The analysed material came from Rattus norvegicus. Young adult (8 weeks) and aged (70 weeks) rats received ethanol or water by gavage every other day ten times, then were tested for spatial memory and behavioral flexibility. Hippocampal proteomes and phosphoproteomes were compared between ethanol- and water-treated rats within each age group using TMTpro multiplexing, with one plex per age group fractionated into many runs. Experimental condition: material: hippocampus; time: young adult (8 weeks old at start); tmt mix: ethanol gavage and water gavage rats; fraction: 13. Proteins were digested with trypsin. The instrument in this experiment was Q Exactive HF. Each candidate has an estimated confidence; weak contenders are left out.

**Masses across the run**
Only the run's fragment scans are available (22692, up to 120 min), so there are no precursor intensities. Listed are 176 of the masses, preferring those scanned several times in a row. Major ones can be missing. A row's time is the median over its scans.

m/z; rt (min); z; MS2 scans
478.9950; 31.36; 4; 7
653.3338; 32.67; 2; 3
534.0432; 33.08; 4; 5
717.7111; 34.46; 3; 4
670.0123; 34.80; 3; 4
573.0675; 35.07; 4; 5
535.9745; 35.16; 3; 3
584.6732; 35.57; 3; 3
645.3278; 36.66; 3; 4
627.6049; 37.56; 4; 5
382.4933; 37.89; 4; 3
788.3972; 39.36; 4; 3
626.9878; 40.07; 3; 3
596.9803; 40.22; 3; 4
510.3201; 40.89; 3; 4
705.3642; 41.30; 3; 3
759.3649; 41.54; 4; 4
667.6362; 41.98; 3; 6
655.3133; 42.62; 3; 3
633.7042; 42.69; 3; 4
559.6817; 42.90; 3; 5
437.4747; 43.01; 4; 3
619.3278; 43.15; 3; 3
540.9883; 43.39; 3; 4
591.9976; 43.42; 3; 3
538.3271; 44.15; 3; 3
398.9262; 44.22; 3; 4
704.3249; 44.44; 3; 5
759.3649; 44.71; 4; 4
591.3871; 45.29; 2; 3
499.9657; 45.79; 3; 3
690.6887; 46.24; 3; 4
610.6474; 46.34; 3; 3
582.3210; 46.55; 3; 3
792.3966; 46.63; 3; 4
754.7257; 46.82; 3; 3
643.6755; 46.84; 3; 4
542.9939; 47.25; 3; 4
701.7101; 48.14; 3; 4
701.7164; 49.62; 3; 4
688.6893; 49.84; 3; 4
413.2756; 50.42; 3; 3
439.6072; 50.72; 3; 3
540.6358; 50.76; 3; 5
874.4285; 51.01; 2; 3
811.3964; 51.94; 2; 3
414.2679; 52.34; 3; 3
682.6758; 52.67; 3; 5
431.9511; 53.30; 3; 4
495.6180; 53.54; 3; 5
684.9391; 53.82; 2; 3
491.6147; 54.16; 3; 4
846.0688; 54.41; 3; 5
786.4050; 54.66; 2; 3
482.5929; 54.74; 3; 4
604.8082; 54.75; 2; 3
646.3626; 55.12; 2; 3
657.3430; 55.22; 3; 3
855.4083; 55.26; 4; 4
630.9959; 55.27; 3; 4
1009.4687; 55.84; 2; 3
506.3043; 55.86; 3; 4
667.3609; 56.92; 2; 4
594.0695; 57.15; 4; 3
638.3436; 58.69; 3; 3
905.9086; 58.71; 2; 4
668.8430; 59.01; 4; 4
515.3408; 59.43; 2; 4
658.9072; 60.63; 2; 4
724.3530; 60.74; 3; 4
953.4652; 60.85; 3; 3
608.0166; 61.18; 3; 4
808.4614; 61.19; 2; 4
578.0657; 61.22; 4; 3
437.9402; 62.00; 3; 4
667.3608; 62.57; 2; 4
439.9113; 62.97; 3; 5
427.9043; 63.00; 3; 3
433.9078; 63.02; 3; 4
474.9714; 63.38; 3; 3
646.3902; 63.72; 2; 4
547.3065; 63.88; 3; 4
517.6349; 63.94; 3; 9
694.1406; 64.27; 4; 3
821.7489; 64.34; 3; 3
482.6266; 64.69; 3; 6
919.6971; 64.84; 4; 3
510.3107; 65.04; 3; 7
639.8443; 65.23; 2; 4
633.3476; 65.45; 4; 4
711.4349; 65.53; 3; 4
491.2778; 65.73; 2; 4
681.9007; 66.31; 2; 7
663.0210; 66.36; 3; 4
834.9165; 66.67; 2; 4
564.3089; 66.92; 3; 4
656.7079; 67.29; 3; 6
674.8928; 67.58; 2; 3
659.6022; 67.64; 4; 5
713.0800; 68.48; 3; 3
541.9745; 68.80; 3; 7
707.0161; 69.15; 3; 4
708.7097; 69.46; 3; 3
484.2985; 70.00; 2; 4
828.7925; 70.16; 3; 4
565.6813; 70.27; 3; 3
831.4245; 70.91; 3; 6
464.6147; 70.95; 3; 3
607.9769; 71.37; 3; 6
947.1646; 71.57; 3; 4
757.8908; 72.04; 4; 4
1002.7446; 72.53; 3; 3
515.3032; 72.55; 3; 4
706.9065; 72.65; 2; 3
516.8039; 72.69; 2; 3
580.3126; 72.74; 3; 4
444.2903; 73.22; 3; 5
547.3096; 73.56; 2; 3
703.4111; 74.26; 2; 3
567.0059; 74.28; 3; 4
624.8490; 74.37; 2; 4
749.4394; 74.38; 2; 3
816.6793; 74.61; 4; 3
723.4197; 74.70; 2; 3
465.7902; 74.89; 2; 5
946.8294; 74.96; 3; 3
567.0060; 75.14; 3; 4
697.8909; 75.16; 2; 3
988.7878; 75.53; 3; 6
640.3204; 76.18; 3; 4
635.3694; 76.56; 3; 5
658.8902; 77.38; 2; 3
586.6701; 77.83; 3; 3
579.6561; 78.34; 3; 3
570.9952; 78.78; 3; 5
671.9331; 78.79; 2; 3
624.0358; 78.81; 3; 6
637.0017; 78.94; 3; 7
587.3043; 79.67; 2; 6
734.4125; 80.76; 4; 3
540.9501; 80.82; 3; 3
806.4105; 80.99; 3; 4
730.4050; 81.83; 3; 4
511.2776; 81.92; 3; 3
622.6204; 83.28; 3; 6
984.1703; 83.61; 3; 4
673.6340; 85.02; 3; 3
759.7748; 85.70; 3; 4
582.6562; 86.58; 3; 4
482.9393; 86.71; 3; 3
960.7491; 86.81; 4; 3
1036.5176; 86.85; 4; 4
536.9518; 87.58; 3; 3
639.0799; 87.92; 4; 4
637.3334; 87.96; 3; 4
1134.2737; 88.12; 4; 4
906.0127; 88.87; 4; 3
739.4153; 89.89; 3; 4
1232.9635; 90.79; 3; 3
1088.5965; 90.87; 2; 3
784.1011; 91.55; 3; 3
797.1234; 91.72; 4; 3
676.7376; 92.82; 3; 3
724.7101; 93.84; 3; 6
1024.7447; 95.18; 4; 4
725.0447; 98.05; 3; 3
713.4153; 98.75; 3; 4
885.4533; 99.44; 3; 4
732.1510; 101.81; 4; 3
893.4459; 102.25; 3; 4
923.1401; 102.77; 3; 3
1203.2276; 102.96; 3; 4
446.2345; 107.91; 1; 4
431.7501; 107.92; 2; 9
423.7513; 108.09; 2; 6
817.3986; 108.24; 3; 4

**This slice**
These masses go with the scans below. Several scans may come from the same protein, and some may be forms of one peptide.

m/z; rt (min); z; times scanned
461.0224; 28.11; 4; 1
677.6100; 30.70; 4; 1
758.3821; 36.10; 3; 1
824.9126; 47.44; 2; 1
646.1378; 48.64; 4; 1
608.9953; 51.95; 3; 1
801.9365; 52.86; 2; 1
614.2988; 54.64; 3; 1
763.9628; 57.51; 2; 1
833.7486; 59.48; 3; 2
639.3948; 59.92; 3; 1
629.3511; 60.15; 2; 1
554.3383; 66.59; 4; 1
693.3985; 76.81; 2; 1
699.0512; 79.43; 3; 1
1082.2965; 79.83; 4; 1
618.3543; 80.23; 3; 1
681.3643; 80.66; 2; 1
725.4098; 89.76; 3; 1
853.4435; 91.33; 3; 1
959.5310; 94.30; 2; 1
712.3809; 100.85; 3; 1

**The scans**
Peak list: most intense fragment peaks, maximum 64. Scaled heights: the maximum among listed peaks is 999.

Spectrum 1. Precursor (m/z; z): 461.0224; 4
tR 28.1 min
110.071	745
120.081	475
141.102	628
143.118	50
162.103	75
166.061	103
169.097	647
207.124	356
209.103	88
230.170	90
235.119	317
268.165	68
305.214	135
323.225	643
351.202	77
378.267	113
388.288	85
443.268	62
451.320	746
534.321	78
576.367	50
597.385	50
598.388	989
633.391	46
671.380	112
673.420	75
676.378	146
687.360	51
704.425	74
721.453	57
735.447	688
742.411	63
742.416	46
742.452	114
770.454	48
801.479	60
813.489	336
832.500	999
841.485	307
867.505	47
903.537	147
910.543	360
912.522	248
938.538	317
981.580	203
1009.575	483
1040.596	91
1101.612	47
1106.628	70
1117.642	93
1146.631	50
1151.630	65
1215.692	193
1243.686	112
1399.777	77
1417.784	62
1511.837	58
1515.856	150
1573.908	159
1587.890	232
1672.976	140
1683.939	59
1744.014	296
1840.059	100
Marked peaks: 451.320 -> y1+, 598.388 -> y2+, 735.447 -> y3+, 832.500 -> y4+, 903.537 -> y5+, 1040.596 -> y6+, 673.420 -> b4+, 801.479 -> b5+, 938.538 -> b6+, 1009.575 -> b7+, 1106.628 -> b8+, 1243.686 -> b9+, 1151.630 -> y7-NH3+, 676.378 -> y9-NH3++, 910.543 -> a6+, 981.580 -> a7+, 1215.692 -> a9+, 141.102 -> internal-AP-CO, 169.097 -> internal-AP, 207.124 -> internal-PH-CO, 209.103 -> internal-HA, 235.119 -> internal-PH, 110.071 -> imm. H, 120.081 -> imm. F, 305.214 -> intact tag
Hits:
1) (+304.21)-PAVTQHAPHFK(+304.21) - 99%
From: Thioredoxin-dependent peroxide reductase, mitochondrial (Prdx3, Q9Z0V6)

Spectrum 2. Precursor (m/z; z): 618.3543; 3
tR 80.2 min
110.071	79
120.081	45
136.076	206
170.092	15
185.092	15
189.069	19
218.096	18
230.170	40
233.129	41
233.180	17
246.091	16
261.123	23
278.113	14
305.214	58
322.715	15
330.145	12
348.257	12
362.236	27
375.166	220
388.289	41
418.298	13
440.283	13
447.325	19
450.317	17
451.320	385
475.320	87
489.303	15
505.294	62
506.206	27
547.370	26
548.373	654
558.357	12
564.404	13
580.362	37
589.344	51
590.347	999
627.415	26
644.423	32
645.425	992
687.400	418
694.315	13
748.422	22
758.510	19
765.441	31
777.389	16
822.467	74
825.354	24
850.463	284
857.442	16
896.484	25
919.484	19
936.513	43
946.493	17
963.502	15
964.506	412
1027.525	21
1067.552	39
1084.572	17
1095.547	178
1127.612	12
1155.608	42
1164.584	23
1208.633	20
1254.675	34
Marked peaks: 451.320 -> y1+, 548.373 -> y2+, 645.425 -> y3+, 758.510 -> y4+, 362.236 -> b1+, 475.320 -> b2+, 590.347 -> b3+, 687.400 -> b4+, 850.463 -> b5+, 964.506 -> b6+, 1095.547 -> b7+, 1208.633 -> b8+, 627.415 -> y3-H2O+, 946.493 -> b6-H2O+, 447.325 -> a2+, 822.467 -> a5+, 936.513 -> a6+, 1067.552 -> a7+, 218.096 -> internal-NM-CO, 233.129 -> internal-PY-CO, 246.091 -> internal-NM, 261.123 -> internal-PY, 278.113 -> internal-YN, 375.166 -> internal-PYN, 506.206 -> internal-PYNM, 136.076 -> imm. Y, 305.214 -> intact tag
Hits:
1) (+304.21)-GLDPYNMLPPK(+304.21) - 99%
From: Cytochrome c oxidase subunit 5B, mitochondrial (Cox5b, P12075)

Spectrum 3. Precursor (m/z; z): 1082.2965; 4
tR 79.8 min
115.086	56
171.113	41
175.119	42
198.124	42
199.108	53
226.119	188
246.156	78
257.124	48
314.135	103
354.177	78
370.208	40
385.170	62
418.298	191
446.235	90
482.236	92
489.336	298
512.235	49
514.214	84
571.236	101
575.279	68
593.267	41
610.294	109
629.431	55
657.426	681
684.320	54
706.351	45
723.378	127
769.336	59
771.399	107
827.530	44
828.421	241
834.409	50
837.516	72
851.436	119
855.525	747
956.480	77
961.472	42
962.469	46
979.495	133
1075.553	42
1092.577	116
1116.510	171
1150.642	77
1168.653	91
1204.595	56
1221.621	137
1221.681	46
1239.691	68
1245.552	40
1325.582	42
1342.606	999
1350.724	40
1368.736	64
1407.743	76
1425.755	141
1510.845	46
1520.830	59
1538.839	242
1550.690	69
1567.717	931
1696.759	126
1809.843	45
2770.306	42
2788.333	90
Marked peaks: 175.119 -> y1+, 246.156 -> y2+, 446.235 -> y4+, 575.279 -> y5+, 771.399 -> y7+, 828.421 -> y8+, 956.480 -> y9+, 1116.510 -> y10+, 1245.552 -> y11+, 1342.606 -> y12+, 1567.717 -> y14+, 1696.759 -> y15+, 1809.843 -> y16+, 2788.333 -> y24+, 418.298 -> b1+, 489.336 -> b2+, 657.426 -> b4+, 855.525 -> b6+, 1168.653 -> b9+, 1239.691 -> b10+, 1368.736 -> b11+, 1425.755 -> b12+, 1538.839 -> b13+, 1325.582 -> y12-NH3+, 1550.690 -> y14-NH3+, 2770.306 -> y24-H2O+, 837.516 -> b6-H2O+, 1150.642 -> b9-H2O+, 1221.681 -> b10-H2O+, 1350.724 -> b11-H2O+, 1407.743 -> b12-H2O+, 1520.830 -> b13-H2O+, 629.431 -> a4+, 827.530 -> a6+, 1510.845 -> a13+, 171.113 -> internal-GL, 198.124 -> internal-PQ-CO, 199.108 -> internal-PT, 226.119 -> internal-PQ, 257.124 -> internal-QQ, 314.135 -> internal-PTD, 354.177 -> internal-PQQ, 370.208 -> internal-QQL, 385.170 -> internal-PTDA, 482.236 -> internal-PQQQ, 512.235 -> internal-PTPTD, 514.214 -> internal-PTDAE, 571.236 -> internal-PTDAEG, 610.294 -> internal-PQQQQ, 723.378 -> internal-PQQQQL
Hits:
1) (+304.21)-IAPAPTPTDAEGLPQQQQLQQLEPQPEC(+57.02)QGPVEAEAR - 99%
From: Protein phosphatase 1, regulatory subunit 3F (Ppp1r3f, A0A8I6AHW4)

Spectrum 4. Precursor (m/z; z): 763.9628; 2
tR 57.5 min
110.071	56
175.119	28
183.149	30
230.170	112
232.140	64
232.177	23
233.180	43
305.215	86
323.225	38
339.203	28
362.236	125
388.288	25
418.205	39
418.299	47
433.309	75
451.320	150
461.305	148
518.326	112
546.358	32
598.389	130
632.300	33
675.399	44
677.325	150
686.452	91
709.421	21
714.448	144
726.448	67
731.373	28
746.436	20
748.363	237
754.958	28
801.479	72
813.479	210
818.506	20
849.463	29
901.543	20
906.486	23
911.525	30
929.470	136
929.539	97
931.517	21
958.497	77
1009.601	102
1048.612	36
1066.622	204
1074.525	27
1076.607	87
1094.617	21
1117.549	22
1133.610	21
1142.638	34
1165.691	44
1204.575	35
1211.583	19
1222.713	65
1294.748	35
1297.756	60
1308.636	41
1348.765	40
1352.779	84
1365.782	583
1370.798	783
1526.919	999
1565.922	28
Marked peaks: 451.320 -> y1+, 598.389 -> y2+, 726.448 -> y3+, 813.479 -> y4+, 1009.601 -> y6+, 1066.622 -> y7+, 1165.691 -> y8+, 362.236 -> b1+, 461.305 -> b2+, 518.326 -> b3+, 714.448 -> b5+, 801.479 -> b6+, 929.539 -> b7+, 1076.607 -> b8+, 709.421 -> y3-NH3+, 1048.612 -> y7-H2O+, 911.525 -> b7-H2O+, 433.309 -> a2+, 686.452 -> a5+, 901.543 -> a7+, 754.958 -> parent-H2O++, 1526.919 -> parent+, 305.215 -> intact tag
Hits:
1) (+304.21)-GVGPVSQFK(+304.21) - 99%
From: Rho GTPase-activating protein 21 (Arhgap21, A0A8I6GDA1)

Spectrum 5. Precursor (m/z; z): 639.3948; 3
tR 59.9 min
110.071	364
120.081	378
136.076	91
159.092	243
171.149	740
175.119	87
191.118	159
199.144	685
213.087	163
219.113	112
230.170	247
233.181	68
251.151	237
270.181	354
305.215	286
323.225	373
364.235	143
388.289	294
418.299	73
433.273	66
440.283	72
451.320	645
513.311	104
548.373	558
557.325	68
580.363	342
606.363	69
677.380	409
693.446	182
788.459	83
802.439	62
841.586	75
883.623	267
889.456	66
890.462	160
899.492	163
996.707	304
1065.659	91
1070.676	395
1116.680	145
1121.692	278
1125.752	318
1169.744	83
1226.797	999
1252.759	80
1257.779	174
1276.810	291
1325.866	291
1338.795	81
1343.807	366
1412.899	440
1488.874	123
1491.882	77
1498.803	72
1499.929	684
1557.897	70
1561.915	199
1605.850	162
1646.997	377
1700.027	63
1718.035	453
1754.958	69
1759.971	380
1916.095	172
Marked peaks: 451.320 -> y1+, 883.623 -> y2+, 996.707 -> y3+, 1125.752 -> y4+, 1226.797 -> y5+, 1325.866 -> y6+, 1412.899 -> y7+, 1499.929 -> y8+, 1646.997 -> y9+, 1718.035 -> y10+, 199.144 -> b2+, 270.181 -> b3+, 1700.027 -> y10-H2O+, 171.149 -> a2+, 191.118 -> internal-AF-CO, 219.113 -> internal-AF, 120.081 -> imm. F, 305.215 -> intact tag
Hits:
1) VVAFSSVTELK(+304.21)K(+304.21) - 99%
From: ATP-dependent 6-phosphofructokinase, liver type (Pfkl, P30835)

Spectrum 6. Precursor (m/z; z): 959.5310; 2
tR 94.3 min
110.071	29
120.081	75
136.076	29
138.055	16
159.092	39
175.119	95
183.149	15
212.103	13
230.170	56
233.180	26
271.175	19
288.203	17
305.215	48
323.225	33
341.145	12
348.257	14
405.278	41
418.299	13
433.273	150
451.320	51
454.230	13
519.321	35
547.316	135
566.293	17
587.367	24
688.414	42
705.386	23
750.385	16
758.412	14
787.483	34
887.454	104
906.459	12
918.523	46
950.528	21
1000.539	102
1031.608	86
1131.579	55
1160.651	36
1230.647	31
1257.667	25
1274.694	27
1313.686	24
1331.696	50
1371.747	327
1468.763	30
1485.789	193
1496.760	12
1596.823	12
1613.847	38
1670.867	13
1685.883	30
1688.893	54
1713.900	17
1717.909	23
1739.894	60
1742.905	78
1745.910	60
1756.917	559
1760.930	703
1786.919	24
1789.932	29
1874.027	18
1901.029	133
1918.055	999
Marked peaks: 175.119 -> y1+, 288.203 -> y2+, 587.367 -> y4+, 688.414 -> y5+, 787.483 -> y6+, 918.523 -> y7+, 1031.608 -> y8+, 1160.651 -> y9+, 1274.694 -> y10+, 1371.747 -> y11+, 1485.789 -> y12+, 433.273 -> b1+, 547.316 -> b2+, 758.412 -> b4+, 887.454 -> b5+, 1000.539 -> b6+, 1131.579 -> b7+, 1230.647 -> b8+, 1331.696 -> b9+, 271.175 -> y2-NH3+, 1257.667 -> y10-NH3+, 1468.763 -> y12-NH3+, 1313.686 -> b9-H2O+, 405.278 -> a1+, 519.321 -> a2+, 950.528 -> parent-H2O++, 1918.055 -> parent+, 341.145 -> internal-PNE, 454.230 -> internal-PNEL, 159.092 -> imm. W, 305.215 -> intact tag
Hits:
1) (+304.21)-QNPNELMVTWILR - 99%
From: Friend virus susceptibility 1 (Fv1, F1LMA5)

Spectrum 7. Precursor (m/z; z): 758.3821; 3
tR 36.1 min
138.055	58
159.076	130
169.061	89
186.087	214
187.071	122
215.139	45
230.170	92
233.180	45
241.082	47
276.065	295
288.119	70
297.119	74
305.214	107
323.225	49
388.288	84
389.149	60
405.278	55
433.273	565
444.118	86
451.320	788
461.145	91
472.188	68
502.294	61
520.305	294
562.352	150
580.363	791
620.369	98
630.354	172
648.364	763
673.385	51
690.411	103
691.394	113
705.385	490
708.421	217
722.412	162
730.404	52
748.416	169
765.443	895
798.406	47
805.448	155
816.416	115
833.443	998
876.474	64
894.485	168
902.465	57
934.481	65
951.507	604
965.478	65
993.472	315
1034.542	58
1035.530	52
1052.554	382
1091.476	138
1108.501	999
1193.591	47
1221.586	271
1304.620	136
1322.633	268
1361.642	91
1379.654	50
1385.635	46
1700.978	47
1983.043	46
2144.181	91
Marked peaks: 451.320 -> y1+, 580.363 -> y2+, 708.421 -> y3+, 765.443 -> y4+, 894.485 -> y5+, 951.507 -> y6+, 1052.554 -> y7+, 433.273 -> b1+, 520.305 -> b2+, 648.364 -> b3+, 705.385 -> b4+, 833.443 -> b5+, 993.472 -> b6+, 1108.501 -> b7+, 1221.586 -> b8+, 1322.633 -> b9+, 1379.654 -> b10+, 562.352 -> y2-H2O+, 690.411 -> y3-H2O+, 691.394 -> y3-NH3+, 748.416 -> y4-NH3+, 876.474 -> y5-H2O+, 934.481 -> y6-NH3+, 1034.542 -> y7-H2O+, 1035.530 -> y7-NH3+, 502.294 -> b2-H2O+, 630.354 -> b3-H2O+, 816.416 -> b5-NH3+, 1091.476 -> b7-NH3+, 1304.620 -> b9-H2O+, 1361.642 -> b10-H2O+, 405.278 -> a1+, 620.369 -> a3+, 805.448 -> a5+, 965.478 -> a6+, 1193.591 -> a8+, 159.076 -> internal-TG, 169.061 -> internal-GE-H2O, 186.087 -> internal-QG, 187.071 -> internal-GE, 215.139 -> internal-LT, 276.065 -> internal-C(+57.02)D, 288.119 -> internal-TGE, 389.149 -> internal-C(+57.02)DL, 461.145 -> internal-GQC(+57.02)D, 305.214 -> intact tag
Hits:
1) (+304.21)-QSQGQC(+57.02)DLTGEGQEK(+304.21) - 99%
From: Elongation factor-like GTPase 1 (Efl1, A6JCK4)

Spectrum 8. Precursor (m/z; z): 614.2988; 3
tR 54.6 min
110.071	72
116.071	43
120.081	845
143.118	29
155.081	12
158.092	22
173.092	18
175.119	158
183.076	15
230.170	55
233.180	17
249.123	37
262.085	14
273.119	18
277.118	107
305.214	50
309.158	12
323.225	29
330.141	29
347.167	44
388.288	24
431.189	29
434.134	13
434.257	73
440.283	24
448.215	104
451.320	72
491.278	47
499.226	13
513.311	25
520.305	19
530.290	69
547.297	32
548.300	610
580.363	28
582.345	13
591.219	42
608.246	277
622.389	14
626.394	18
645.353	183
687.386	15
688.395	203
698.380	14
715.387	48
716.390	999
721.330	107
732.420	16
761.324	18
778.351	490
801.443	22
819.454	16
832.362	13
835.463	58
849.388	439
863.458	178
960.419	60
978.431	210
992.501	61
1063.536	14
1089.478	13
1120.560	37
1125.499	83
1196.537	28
Marked peaks: 175.119 -> y1+, 347.167 -> y3+, 448.215 -> y4+, 608.246 -> y5+, 721.330 -> y6+, 778.351 -> y7+, 849.388 -> y8+, 978.431 -> y9+, 1125.499 -> y10+, 1196.537 -> y11+, 434.257 -> b1+, 491.278 -> b2+, 548.300 -> b3+, 645.353 -> b4+, 716.390 -> b5+, 863.458 -> b6+, 992.501 -> b7+, 1063.536 -> b8+, 1120.560 -> b9+, 158.092 -> y1-NH3+, 273.119 -> y2-NH3+, 330.141 -> y3-NH3+, 431.189 -> y4-NH3+, 591.219 -> y5-NH3+, 761.324 -> y7-NH3+, 832.362 -> y8-NH3+, 960.419 -> y9-H2O+, 530.290 -> b3-H2O+, 698.380 -> b5-H2O+, 520.305 -> a3+, 688.395 -> a5+, 835.463 -> a6+, 155.081 -> internal-GP, 249.123 -> internal-FE-CO, 262.085 -> internal-C(+57.02)T, 277.118 -> internal-FE, 434.134 -> internal-C(+57.02)TGD, 120.081 -> imm. F, 305.214 -> intact tag
Hits:
1) (+304.21)-EGGPAFEAGLC(+57.02)TGDR - 99%
From: Rho GTPase-activating protein 21 (Arhgap21, A0A8I6GDA1)

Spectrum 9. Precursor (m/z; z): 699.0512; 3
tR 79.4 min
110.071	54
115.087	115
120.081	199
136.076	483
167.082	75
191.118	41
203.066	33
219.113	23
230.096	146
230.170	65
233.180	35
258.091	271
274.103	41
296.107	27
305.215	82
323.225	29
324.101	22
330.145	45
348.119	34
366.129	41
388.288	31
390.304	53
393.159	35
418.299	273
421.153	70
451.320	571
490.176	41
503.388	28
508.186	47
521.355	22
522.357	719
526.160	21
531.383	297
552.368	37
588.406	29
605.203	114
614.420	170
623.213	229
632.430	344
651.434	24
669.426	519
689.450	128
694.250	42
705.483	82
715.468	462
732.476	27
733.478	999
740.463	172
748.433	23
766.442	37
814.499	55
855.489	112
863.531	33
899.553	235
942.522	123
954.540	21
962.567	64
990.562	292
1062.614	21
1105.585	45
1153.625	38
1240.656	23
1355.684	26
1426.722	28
Marked peaks: 451.320 -> y1+, 522.357 -> y2+, 669.426 -> y3+, 740.463 -> y4+, 855.489 -> y5+, 942.522 -> y6+, 1105.585 -> y7+, 418.299 -> b1+, 531.383 -> b2+, 632.430 -> b3+, 733.478 -> b4+, 990.562 -> b6+, 1153.625 -> b7+, 1240.656 -> b8+, 1355.684 -> b9+, 1426.722 -> b10+, 614.420 -> b3-H2O+, 715.468 -> b4-H2O+, 390.304 -> a1+, 503.388 -> a2+, 705.483 -> a4+, 962.567 -> a6+, 191.118 -> internal-AF-CO, 203.066 -> internal-SD, 219.113 -> internal-AF, 230.096 -> internal-PC(+57.02)-CO, 258.091 -> internal-PC(+57.02), 274.103 -> internal-SDA, 296.107 -> internal-C(+57.02)Y-CO, 324.101 -> internal-C(+57.02)Y, 348.119 -> internal-YSD-H2O, 366.129 -> internal-YSD, 421.153 -> internal-PC(+57.02)Y, 508.186 -> internal-PC(+57.02)YS, 526.160 -> internal-C(+57.02)YSD, 623.213 -> internal-PC(+57.02)YSD, 694.250 -> internal-PC(+57.02)YSDA, 120.081 -> imm. F, 136.076 -> imm. Y, 305.215 -> intact tag
Hits:
1) (+304.21)-LITTPC(+57.02)YSDAFAK(+304.21) - 99%
From: AP-3 complex subunit delta-1 (Ap3d1, F7F0K5)

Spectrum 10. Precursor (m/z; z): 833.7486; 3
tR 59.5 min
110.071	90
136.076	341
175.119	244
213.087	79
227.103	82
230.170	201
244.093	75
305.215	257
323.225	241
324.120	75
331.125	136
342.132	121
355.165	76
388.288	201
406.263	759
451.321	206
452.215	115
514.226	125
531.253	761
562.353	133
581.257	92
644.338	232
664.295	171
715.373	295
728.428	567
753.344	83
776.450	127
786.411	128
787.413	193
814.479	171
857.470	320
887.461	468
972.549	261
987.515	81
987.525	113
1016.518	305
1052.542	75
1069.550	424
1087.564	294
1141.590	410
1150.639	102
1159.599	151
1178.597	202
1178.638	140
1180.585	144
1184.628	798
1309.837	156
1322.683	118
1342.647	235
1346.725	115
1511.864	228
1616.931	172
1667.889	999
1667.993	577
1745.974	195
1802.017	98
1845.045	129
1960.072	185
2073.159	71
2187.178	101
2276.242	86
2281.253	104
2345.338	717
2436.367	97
Marked peaks: 175.119 -> y1+, 531.253 -> y5+, 644.338 -> y6+, 715.373 -> y7+, 786.411 -> y8+, 887.461 -> y9+, 406.263 -> b1+, 728.428 -> b4+, 857.470 -> b5+, 1087.564 -> b7+, 514.226 -> y5-NH3+, 1069.550 -> b7-H2O+, 355.165 -> internal-PQE, 452.215 -> internal-PPQE, 581.257 -> internal-PPQEE, 136.076 -> imm. Y, 305.215 -> intact tag
Hits:
1) (+304.21)-TPPQEETAYYQTAALPGSDR - 99%
From: Ubiquitin carboxyl-terminal hydrolase 25 (Usp25, A0A8I5ZPF8)

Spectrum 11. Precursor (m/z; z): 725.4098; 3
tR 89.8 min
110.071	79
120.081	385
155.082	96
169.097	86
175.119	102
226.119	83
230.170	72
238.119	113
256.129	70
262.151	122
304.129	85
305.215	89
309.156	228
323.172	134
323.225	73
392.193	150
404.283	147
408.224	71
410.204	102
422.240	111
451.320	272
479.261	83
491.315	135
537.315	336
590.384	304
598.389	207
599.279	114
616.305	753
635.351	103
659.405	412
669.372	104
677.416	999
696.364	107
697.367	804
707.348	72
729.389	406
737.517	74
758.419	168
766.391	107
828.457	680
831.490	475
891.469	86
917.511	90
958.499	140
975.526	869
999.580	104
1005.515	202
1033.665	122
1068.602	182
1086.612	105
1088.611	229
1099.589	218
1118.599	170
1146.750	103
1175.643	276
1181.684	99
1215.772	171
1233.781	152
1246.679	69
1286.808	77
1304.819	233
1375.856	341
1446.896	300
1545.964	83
Marked peaks: 175.119 -> y1+, 262.151 -> y2+, 616.305 -> y5+, 729.389 -> y6+, 828.457 -> y7+, 975.526 -> y8+, 1088.611 -> y9+, 1175.643 -> y10+, 1246.679 -> y11+, 404.283 -> b1+, 491.315 -> b2+, 590.384 -> b3+, 677.416 -> b4+, 831.490 -> b6+, 999.580 -> b8+, 1086.612 -> b9+, 599.279 -> y5-NH3+, 958.499 -> y8-NH3+, 479.261 -> y8-H2O++, 659.405 -> b4-H2O+, 1068.602 -> b9-H2O+, 1181.684 -> b10-H2O+, 155.082 -> internal-PG, 169.097 -> internal-PA, 226.119 -> internal-PQ, 238.119 -> internal-PAS-H2O, 256.129 -> internal-PAS, 323.172 -> internal-PGPA, 410.204 -> internal-PGPAS, 120.081 -> imm. F, 305.215 -> intact tag
Hits:
1) (+304.21)-VSVSPGPASLFVLPQESR - 99%
From: tRNA pseudouridine synthase (Pusl1, A0A8I6A202)
Apparently also in the isolation window: (+304.21)-NMFPPNLVEAC(+57.02)FK(+304.21) [z=3] - 451.320 -> y1+, 598.389 -> y2+, 697.367 -> b3+, 758.419 -> y3+, 891.469 -> b5+, 1005.515 -> b6+, 1118.599 -> b7+

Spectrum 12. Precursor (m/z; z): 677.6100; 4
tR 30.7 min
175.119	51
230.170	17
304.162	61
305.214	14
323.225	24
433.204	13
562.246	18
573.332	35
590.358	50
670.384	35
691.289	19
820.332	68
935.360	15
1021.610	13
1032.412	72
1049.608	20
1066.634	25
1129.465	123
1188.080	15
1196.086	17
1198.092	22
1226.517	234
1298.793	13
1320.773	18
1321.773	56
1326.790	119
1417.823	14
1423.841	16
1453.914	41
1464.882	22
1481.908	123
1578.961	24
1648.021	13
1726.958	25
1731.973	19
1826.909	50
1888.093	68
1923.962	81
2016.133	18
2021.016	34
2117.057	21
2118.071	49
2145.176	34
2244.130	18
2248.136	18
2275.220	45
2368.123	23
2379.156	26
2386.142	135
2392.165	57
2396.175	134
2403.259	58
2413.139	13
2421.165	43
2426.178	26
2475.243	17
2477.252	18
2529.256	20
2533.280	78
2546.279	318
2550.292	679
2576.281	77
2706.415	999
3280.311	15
Marked peaks: 175.119 -> y1+, 304.162 -> y2+, 433.204 -> y3+, 562.246 -> y4+, 691.289 -> y5+, 820.332 -> y6+, 935.360 -> y7+, 1032.412 -> y8+, 1129.465 -> y9+, 1226.517 -> y10+, 1826.909 -> y13+, 1923.962 -> y14+, 2021.016 -> y15+, 2118.071 -> y16+, 590.358 -> b2+, 1049.608 -> b7+, 1481.908 -> b8+, 1578.961 -> b9+, 1888.093 -> b12+, 2275.220 -> b15+, 573.332 -> b2-NH3+, 670.384 -> b3-NH3+, 1464.882 -> b8-NH3+, 1021.610 -> a7+, 1453.914 -> a8+, 305.214 -> intact tag
Hits:
1) (+304.21)-ERPPPPAK(+304.21)PPPDEEEEER - 99%
From: Ankyrin repeat and sterile alpha motif domain containing 1A (Anks1a, A0A8I6AJG9)

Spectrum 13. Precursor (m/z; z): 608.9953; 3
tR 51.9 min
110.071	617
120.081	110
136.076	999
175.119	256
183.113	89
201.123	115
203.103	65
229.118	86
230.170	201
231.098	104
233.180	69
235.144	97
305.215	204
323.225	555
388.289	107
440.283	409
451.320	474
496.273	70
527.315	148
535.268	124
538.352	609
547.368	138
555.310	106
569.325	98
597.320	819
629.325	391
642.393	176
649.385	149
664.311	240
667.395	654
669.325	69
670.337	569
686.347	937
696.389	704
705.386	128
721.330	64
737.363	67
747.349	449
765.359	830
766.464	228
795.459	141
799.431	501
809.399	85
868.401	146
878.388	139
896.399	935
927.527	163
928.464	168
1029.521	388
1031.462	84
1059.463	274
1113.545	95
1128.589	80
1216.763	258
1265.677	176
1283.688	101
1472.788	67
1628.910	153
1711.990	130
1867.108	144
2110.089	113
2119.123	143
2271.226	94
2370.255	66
Marked peaks: 175.119 -> y1+, 629.325 -> y5+, 686.347 -> y6+, 799.431 -> y7+, 1029.521 -> y9+, 1128.589 -> y10+, 597.320 -> b2+, 696.389 -> b3+, 795.459 -> b4+, 669.325 -> y6-NH3+, 670.337 -> y12-NH3++, 440.283 -> a1+, 569.325 -> a2+, 136.076 -> imm. Y, 305.215 -> intact tag
Hits:
1) (+304.21)-YEVVTELGPEEVR picked at isotope +1 - 99%
From: DDHD domain containing 1 (Ddhd1, A0A8I5ZSB2)

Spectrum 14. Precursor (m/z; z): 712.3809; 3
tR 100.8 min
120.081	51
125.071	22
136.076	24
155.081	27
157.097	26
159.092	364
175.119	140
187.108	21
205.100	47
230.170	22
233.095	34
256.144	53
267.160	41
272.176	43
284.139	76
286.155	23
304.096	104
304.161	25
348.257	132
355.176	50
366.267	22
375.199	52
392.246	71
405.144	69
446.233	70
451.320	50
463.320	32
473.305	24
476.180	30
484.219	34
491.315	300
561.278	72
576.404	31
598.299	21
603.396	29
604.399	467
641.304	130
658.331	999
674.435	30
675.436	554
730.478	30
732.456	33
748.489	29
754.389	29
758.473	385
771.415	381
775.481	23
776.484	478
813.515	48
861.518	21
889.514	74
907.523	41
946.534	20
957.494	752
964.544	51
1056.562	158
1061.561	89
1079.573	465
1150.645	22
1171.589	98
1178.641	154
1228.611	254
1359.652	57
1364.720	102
Marked peaks: 175.119 -> y1+, 304.161 -> y2+, 375.199 -> y3+, 561.278 -> y4+, 658.331 -> y5+, 771.415 -> y6+, 957.494 -> y7+, 1056.562 -> y8+, 1171.589 -> y9+, 1228.611 -> y10+, 1359.652 -> y11+, 392.246 -> b1+, 491.315 -> b2+, 604.399 -> b3+, 675.436 -> b4+, 776.484 -> b5+, 907.523 -> b6+, 964.544 -> b7+, 1079.573 -> b8+, 1178.641 -> b9+, 1364.720 -> b10+, 641.304 -> y5-NH3+, 754.389 -> y6-NH3+, 473.305 -> b2-H2O+, 758.473 -> b5-H2O+, 889.514 -> b6-H2O+, 946.534 -> b7-H2O+, 1061.561 -> b8-H2O+, 463.320 -> a2+, 576.404 -> a3+, 748.489 -> a5+, 1150.645 -> a9+, 205.100 -> internal-TM-CO, 233.095 -> internal-TM, 256.144 -> internal-PW-CO, 284.139 -> internal-PW, 286.155 -> internal-VW, 304.096 -> internal-MGD, 355.176 -> internal-PWA, 405.144 -> internal-TMGD, 484.219 -> internal-PWAE, 159.092 -> imm. W
Hits:
1) (+304.21)-SVIATMGDVWLPWAER - 99%
From: Protein phosphatase 1, regulatory subunit 3F (Ppp1r3f, A0A8I6AHW4)

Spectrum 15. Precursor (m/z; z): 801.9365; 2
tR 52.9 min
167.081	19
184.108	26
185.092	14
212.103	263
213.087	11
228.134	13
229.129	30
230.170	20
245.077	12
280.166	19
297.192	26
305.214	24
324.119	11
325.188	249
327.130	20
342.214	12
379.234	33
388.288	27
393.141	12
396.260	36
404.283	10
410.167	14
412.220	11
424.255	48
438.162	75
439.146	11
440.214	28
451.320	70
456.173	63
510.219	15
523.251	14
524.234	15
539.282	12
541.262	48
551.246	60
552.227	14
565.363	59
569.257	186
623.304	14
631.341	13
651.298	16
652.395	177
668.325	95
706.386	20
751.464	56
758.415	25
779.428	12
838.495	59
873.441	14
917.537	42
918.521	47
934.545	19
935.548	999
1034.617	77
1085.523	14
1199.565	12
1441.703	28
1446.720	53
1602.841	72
Marked peaks: 451.320 -> y1+, 565.363 -> y2+, 652.395 -> y3+, 751.464 -> y4+, 838.495 -> y5+, 935.548 -> y6+, 1034.617 -> y7+, 245.077 -> b2+, 456.173 -> b4+, 569.257 -> b5+, 668.325 -> b6+, 917.537 -> y6-H2O+, 918.521 -> y6-NH3+, 324.119 -> b3-H2O+, 438.162 -> b4-H2O+, 439.146 -> b4-NH3+, 551.246 -> b5-H2O+, 552.227 -> b5-NH3+, 651.298 -> b6-NH3+, 541.262 -> a5+, 167.081 -> internal-PS-H2O, 184.108 -> internal-PN-CO, 185.092 -> internal-PS, 212.103 -> internal-PN, 213.087 -> internal-DP, 228.134 -> internal-NL, 325.188 -> internal-PNL, 327.130 -> internal-DPN, 424.255 -> internal-PNLV, 440.214 -> internal-DPNL, 305.214 -> intact tag
Hits:
1) EDPNLVPSVSNK(+304.21) - 99%
From: Cytochrome c oxidase subunit 5B, mitochondrial (Cox5b, P12075)

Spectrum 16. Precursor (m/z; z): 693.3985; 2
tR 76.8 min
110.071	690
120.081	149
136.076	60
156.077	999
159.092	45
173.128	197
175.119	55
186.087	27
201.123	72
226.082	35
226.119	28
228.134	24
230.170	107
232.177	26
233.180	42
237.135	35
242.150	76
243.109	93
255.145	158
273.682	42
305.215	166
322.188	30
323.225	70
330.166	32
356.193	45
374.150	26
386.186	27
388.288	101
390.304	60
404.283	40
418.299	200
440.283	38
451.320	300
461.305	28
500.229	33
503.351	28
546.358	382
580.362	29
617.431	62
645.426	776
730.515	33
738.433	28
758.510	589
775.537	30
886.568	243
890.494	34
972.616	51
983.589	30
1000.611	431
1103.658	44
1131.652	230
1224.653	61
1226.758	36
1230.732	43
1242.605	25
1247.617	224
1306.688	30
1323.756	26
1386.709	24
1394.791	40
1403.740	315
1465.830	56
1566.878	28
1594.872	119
Marked peaks: 156.077 -> y1+, 255.145 -> y2+, 386.186 -> y3+, 500.229 -> y4+, 418.299 -> b1+, 546.358 -> b2+, 645.426 -> b3+, 758.510 -> b4+, 886.568 -> b5+, 1000.611 -> b6+, 1131.652 -> b7+, 237.135 -> y2-H2O+, 983.589 -> b6-NH3+, 390.304 -> a1+, 617.431 -> a3+, 730.515 -> a4+, 972.616 -> a6+, 1103.658 -> a7+, 228.134 -> internal-QV, 242.150 -> internal-LQ, 243.109 -> internal-QN, 356.193 -> internal-LQN, 374.150 -> internal-QNM, 110.071 -> imm. H, 305.215 -> intact tag
Hits:
1) (+304.21)-IQVLQNMVH - 99%
From: 3',5'-cyclic-AMP phosphodiesterase 4D (Pde4d, P14270)

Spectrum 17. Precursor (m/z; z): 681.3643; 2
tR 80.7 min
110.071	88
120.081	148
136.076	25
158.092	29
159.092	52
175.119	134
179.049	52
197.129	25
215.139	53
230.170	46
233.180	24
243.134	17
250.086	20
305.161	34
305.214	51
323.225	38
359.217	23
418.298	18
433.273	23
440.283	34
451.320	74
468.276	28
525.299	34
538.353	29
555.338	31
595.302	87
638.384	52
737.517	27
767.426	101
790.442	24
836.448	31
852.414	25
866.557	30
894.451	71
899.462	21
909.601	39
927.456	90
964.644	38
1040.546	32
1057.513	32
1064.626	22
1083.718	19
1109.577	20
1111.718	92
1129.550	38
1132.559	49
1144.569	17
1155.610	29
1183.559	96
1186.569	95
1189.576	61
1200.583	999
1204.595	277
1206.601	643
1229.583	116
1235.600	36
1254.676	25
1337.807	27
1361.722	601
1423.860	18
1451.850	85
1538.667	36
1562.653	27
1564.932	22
Marked peaks: 175.119 -> y1+, 595.302 -> y4+, 894.451 -> y7+, 468.276 -> b1+, 525.299 -> b2+, 638.384 -> b3+, 767.426 -> b4+, 927.456 -> b5+, 1040.546 -> b6+, 158.092 -> y1-NH3+, 305.161 -> y2-NH3+, 440.283 -> a1+, 899.462 -> a5+, 1361.722 -> parent+, 120.081 -> imm. F, 136.076 -> imm. Y, 305.214 -> intact tag
Hits:
1) (+304.21)-YGLEC(+57.02)LFR - 99%
From: La ribonucleoprotein 1, translational regulator (Larp1, A0A8I6GJC3)

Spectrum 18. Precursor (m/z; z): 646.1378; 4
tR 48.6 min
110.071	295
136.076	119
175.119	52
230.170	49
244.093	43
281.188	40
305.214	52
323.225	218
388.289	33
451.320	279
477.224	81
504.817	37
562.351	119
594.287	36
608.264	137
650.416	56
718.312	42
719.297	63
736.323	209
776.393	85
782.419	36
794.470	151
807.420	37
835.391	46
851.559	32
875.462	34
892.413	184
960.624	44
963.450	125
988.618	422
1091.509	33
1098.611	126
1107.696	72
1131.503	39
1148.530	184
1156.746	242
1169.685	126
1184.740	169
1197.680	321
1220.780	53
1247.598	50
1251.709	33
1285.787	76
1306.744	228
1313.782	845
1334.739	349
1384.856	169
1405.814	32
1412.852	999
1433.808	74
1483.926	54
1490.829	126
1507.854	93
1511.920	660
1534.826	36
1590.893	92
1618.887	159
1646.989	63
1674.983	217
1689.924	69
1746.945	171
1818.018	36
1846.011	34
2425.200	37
Marked peaks: 451.320 -> y1+, 650.416 -> y3+, 794.470 -> y5+, 1169.685 -> y8+, 851.559 -> b2+, 988.618 -> b3+, 1184.740 -> b5+, 1313.782 -> b6+, 1412.852 -> b7+, 1511.920 -> b8+, 1674.983 -> b9+, 562.351 -> y2-NH3+, 960.624 -> a3+, 1156.746 -> a5+, 1285.787 -> a6+, 1384.856 -> a7+, 1483.926 -> a8+, 1646.989 -> a9+, 110.071 -> imm. H, 136.076 -> imm. Y, 305.214 -> intact tag
Hits:
1) (+304.21)-NK(+304.21)HPVEVVYLSGAQK(+304.21) - 99%
From: Putative pre-mRNA-splicing factor ATP-dependent RNA helicase DHX32 (Dhx32, A6HX39)

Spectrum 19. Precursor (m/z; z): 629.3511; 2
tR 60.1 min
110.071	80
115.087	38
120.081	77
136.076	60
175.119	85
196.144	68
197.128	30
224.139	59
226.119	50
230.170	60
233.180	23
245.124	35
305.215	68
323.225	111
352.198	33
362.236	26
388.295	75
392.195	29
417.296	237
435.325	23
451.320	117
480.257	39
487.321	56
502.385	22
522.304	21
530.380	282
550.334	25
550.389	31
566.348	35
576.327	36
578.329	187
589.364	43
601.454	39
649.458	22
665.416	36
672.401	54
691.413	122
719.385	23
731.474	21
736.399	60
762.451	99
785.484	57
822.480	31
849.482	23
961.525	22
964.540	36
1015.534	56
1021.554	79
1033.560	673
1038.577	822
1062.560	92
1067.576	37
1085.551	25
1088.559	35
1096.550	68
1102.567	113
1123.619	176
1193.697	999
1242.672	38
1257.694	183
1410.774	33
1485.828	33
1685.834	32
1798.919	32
Marked peaks: 175.119 -> y1+, 522.304 -> y4+, 392.195 -> y7++, 362.236 -> b1+, 589.364 -> b4+, 736.399 -> b5+, 849.482 -> b6+, 245.124 -> y2-NH3+, 719.385 -> y7-CH4SO+, 672.401 -> b5-CH4SO+, 785.484 -> b6-CH4SO+, 1257.694 -> parent+, 120.081 -> imm. F, 305.215 -> intact tag
Hits:
1) (+304.21)-GLGGM(+15.99)LFSR - 90%
From: DDHD domain containing 1 (Ddhd1, A0A8I5ZSB2)

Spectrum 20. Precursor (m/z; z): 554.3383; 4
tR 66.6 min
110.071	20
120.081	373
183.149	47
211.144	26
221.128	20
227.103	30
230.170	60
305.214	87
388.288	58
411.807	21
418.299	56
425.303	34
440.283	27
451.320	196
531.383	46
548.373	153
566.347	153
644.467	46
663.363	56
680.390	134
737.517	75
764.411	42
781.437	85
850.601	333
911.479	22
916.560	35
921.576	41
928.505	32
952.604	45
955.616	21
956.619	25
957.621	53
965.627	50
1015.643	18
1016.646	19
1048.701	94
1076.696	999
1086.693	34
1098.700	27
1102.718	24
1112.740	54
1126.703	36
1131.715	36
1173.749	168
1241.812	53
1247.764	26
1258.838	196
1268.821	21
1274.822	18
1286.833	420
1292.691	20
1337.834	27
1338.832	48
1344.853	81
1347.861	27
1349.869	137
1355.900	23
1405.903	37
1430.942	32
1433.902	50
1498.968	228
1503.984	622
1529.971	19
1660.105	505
Marked peaks: 451.320 -> y1+, 566.347 -> y2+, 680.390 -> y3+, 781.437 -> y4+, 928.505 -> y5+, 737.517 -> b1+, 850.601 -> b2+, 1076.696 -> b4+, 1173.749 -> b5+, 1286.833 -> b6+, 1433.902 -> b7+, 663.363 -> y3-NH3+, 764.411 -> y4-NH3+, 911.479 -> y5-NH3+, 1268.821 -> b6-H2O+, 1048.701 -> a4+, 1258.838 -> a6+, 1405.903 -> a7+, 183.149 -> internal-LP-CO, 211.144 -> internal-LP, 227.103 -> internal-PE, 120.081 -> imm. F, 305.214 -> intact tag
Hits:
1) (+304.21)-K(+304.21)LPEPLFTNDK(+304.21) - 99%
From: Rho GTPase-activating protein 21 (Arhgap21, A0A8I6GDA1)

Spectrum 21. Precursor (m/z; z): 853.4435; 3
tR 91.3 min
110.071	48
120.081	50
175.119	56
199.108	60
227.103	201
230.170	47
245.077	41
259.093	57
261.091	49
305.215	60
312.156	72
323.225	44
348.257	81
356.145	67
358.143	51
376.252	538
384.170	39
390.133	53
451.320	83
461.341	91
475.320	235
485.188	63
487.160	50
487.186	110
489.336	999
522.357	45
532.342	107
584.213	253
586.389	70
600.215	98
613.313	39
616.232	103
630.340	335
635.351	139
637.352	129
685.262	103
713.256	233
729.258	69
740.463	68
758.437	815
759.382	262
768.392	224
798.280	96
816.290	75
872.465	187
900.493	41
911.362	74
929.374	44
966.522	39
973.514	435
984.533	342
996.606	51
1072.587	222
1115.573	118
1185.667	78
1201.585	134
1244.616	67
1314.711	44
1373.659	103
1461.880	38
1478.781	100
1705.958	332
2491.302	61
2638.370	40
Marked peaks: 175.119 -> y1+, 630.340 -> y5+, 759.382 -> y6+, 872.465 -> y7+, 973.514 -> y8+, 1072.587 -> y9+, 1185.667 -> y10+, 1314.711 -> y11+, 376.252 -> b1+, 475.320 -> b2+, 532.342 -> b3+, 758.437 -> b5+, 984.533 -> b7+, 1115.573 -> b8+, 1244.616 -> b9+, 1373.659 -> b10+, 613.313 -> y5-NH3+, 966.522 -> b7-H2O+, 348.257 -> a1+, 199.108 -> internal-PE-CO, 227.103 -> internal-PE, 259.093 -> internal-EE, 261.091 -> internal-EM, 356.145 -> internal-EPE, 358.143 -> internal-PEM, 390.133 -> internal-EME, 487.186 -> internal-EPEM, 616.232 -> internal-PEMEE, 305.215 -> intact tag
Hits:
1) (+304.21)-AVGPEPEMEELVTIEPVC(+57.02)VR - 99%
From: DDHD domain containing 1 (Ddhd1, A0A8I5ZSB2)

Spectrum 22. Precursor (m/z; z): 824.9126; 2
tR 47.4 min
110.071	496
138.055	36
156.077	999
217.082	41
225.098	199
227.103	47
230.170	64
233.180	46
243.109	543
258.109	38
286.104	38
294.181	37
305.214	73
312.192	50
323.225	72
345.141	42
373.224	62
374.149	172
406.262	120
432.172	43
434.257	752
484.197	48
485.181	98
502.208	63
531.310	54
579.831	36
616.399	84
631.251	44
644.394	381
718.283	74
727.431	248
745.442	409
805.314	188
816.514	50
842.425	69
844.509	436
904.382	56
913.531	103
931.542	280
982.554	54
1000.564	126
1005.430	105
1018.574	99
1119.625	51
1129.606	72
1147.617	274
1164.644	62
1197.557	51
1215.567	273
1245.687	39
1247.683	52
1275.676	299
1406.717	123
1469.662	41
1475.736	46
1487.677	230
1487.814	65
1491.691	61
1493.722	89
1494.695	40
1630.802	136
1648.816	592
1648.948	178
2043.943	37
Marked peaks: 156.077 -> y1+, 243.109 -> y2+, 374.149 -> y3+, 502.208 -> y4+, 631.251 -> y5+, 718.283 -> y6+, 805.314 -> y7+, 904.382 -> y8+, 1005.430 -> y9+, 1215.567 -> y11+, 434.257 -> b1+, 531.310 -> b2+, 644.394 -> b3+, 745.442 -> b4+, 844.509 -> b5+, 931.542 -> b6+, 1018.574 -> b7+, 1147.617 -> b8+, 1275.676 -> b9+, 1406.717 -> b10+, 225.098 -> y2-H2O+, 484.197 -> y4-H2O+, 485.181 -> y4-NH3+, 1197.557 -> y11-H2O+, 727.431 -> b4-H2O+, 913.531 -> b6-H2O+, 1000.564 -> b7-H2O+, 1129.606 -> b8-H2O+, 1475.736 -> b11-H2O+, 406.262 -> a1+, 616.399 -> a3+, 816.514 -> a5+, 1119.625 -> a8+, 1247.683 -> a9+, 1648.816 -> parent+, 217.082 -> internal-SE, 258.109 -> internal-EQ, 294.181 -> internal-PIT-H2O, 312.192 -> internal-PIT, 345.141 -> internal-SEQ, 432.172 -> internal-SSEQ, 110.071 -> imm. H, 305.214 -> intact tag
Hits:
1) (+304.21)-EPITVSSEQMSH - 99%
From: Carbonic anhydrase 2 (Ca2, P27139)

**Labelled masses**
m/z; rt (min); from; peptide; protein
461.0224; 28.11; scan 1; (+304.21)-PAVTQHAPHFK(+304.21); Prdx3
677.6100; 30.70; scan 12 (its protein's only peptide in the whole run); (+304.21)-ERPPPPAK(+304.21)PPPDEEEEER; Anks1a (rests on one peptide)
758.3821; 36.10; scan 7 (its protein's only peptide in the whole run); (+304.21)-QSQGQC(+57.02)DLTGEGQEK(+304.21); Efl1 (rests on one peptide)
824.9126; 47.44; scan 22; (+304.21)-EPITVSSEQMSH; Ca2
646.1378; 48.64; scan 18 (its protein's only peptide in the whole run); (+304.21)-NK(+304.21)HPVEVVYLSGAQK(+304.21); Dhx32 (rests on one peptide)
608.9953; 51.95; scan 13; (+304.21)-YEVVTELGPEEVR picked at isotope +1; Ddhd1
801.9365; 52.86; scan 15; EDPNLVPSVSNK(+304.21); Cox5b
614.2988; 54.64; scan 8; (+304.21)-EGGPAFEAGLC(+57.02)TGDR; Arhgap21
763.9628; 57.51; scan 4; (+304.21)-GVGPVSQFK(+304.21); Arhgap21
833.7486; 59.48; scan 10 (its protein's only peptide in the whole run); (+304.21)-TPPQEETAYYQTAALPGSDR; Usp25 (rests on one peptide)
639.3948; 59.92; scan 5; VVAFSSVTELK(+304.21)K(+304.21); Pfkl
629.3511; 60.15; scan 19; (+304.21)-GLGGM(+15.99)LFSR; Ddhd1
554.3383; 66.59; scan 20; (+304.21)-K(+304.21)LPEPLFTNDK(+304.21); Arhgap21
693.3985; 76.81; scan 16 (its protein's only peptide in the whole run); (+304.21)-IQVLQNMVH; Pde4d (rests on one peptide)
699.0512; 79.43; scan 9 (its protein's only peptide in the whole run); (+304.21)-LITTPC(+57.02)YSDAFAK(+304.21); Ap3d1 (rests on one peptide)
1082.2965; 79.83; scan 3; (+304.21)-IAPAPTPTDAEGLPQQQQLQQLEPQPEC(+57.02)QGPVEAEAR; Ppp1r3f
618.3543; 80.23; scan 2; (+304.21)-GLDPYNMLPPK(+304.21); Cox5b
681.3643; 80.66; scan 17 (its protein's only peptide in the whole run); (+304.21)-YGLEC(+57.02)LFR; Larp1 (rests on one peptide)
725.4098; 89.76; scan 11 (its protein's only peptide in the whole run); (+304.21)-VSVSPGPASLFVLPQESR; Pusl1 (rests on one peptide)
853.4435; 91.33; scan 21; (+304.21)-AVGPEPEMEELVTIEPVC(+57.02)VR; Ddhd1
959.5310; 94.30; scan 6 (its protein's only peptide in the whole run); (+304.21)-QNPNELMVTWILR; Fv1 (rests on one peptide)
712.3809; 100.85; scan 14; (+304.21)-SVIATMGDVWLPWAER; Ppp1r3f

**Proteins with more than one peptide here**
- Scans 2 and 15: 2 peptides of Cytochrome c oxidase subunit 5B, mitochondrial (Cox5b, P12075). These scans cover residues 58-68 and 75-86 of its 129 residues.
- Scans 3 and 14: 2 peptides of Protein phosphatase 1, regulatory subunit 3F (Ppp1r3f, A0A8I6AHW4). These scans cover residues 286-322 and 611-626 of its 801 residues.
- Scans 4, 8 and 20: 3 peptides of Rho GTPase-activating protein 21 (Arhgap21, A0A8I6GDA1). These scans cover residues 113-127, 578-586 and 1261-1271 of its 1981 residues.
- Scans 13, 19 and 21: 3 peptides of DDHD domain containing 1 (Ddhd1, A0A8I5ZSB2). These scans cover residues 144-156, 224-243 and 773-781 of its 917 residues.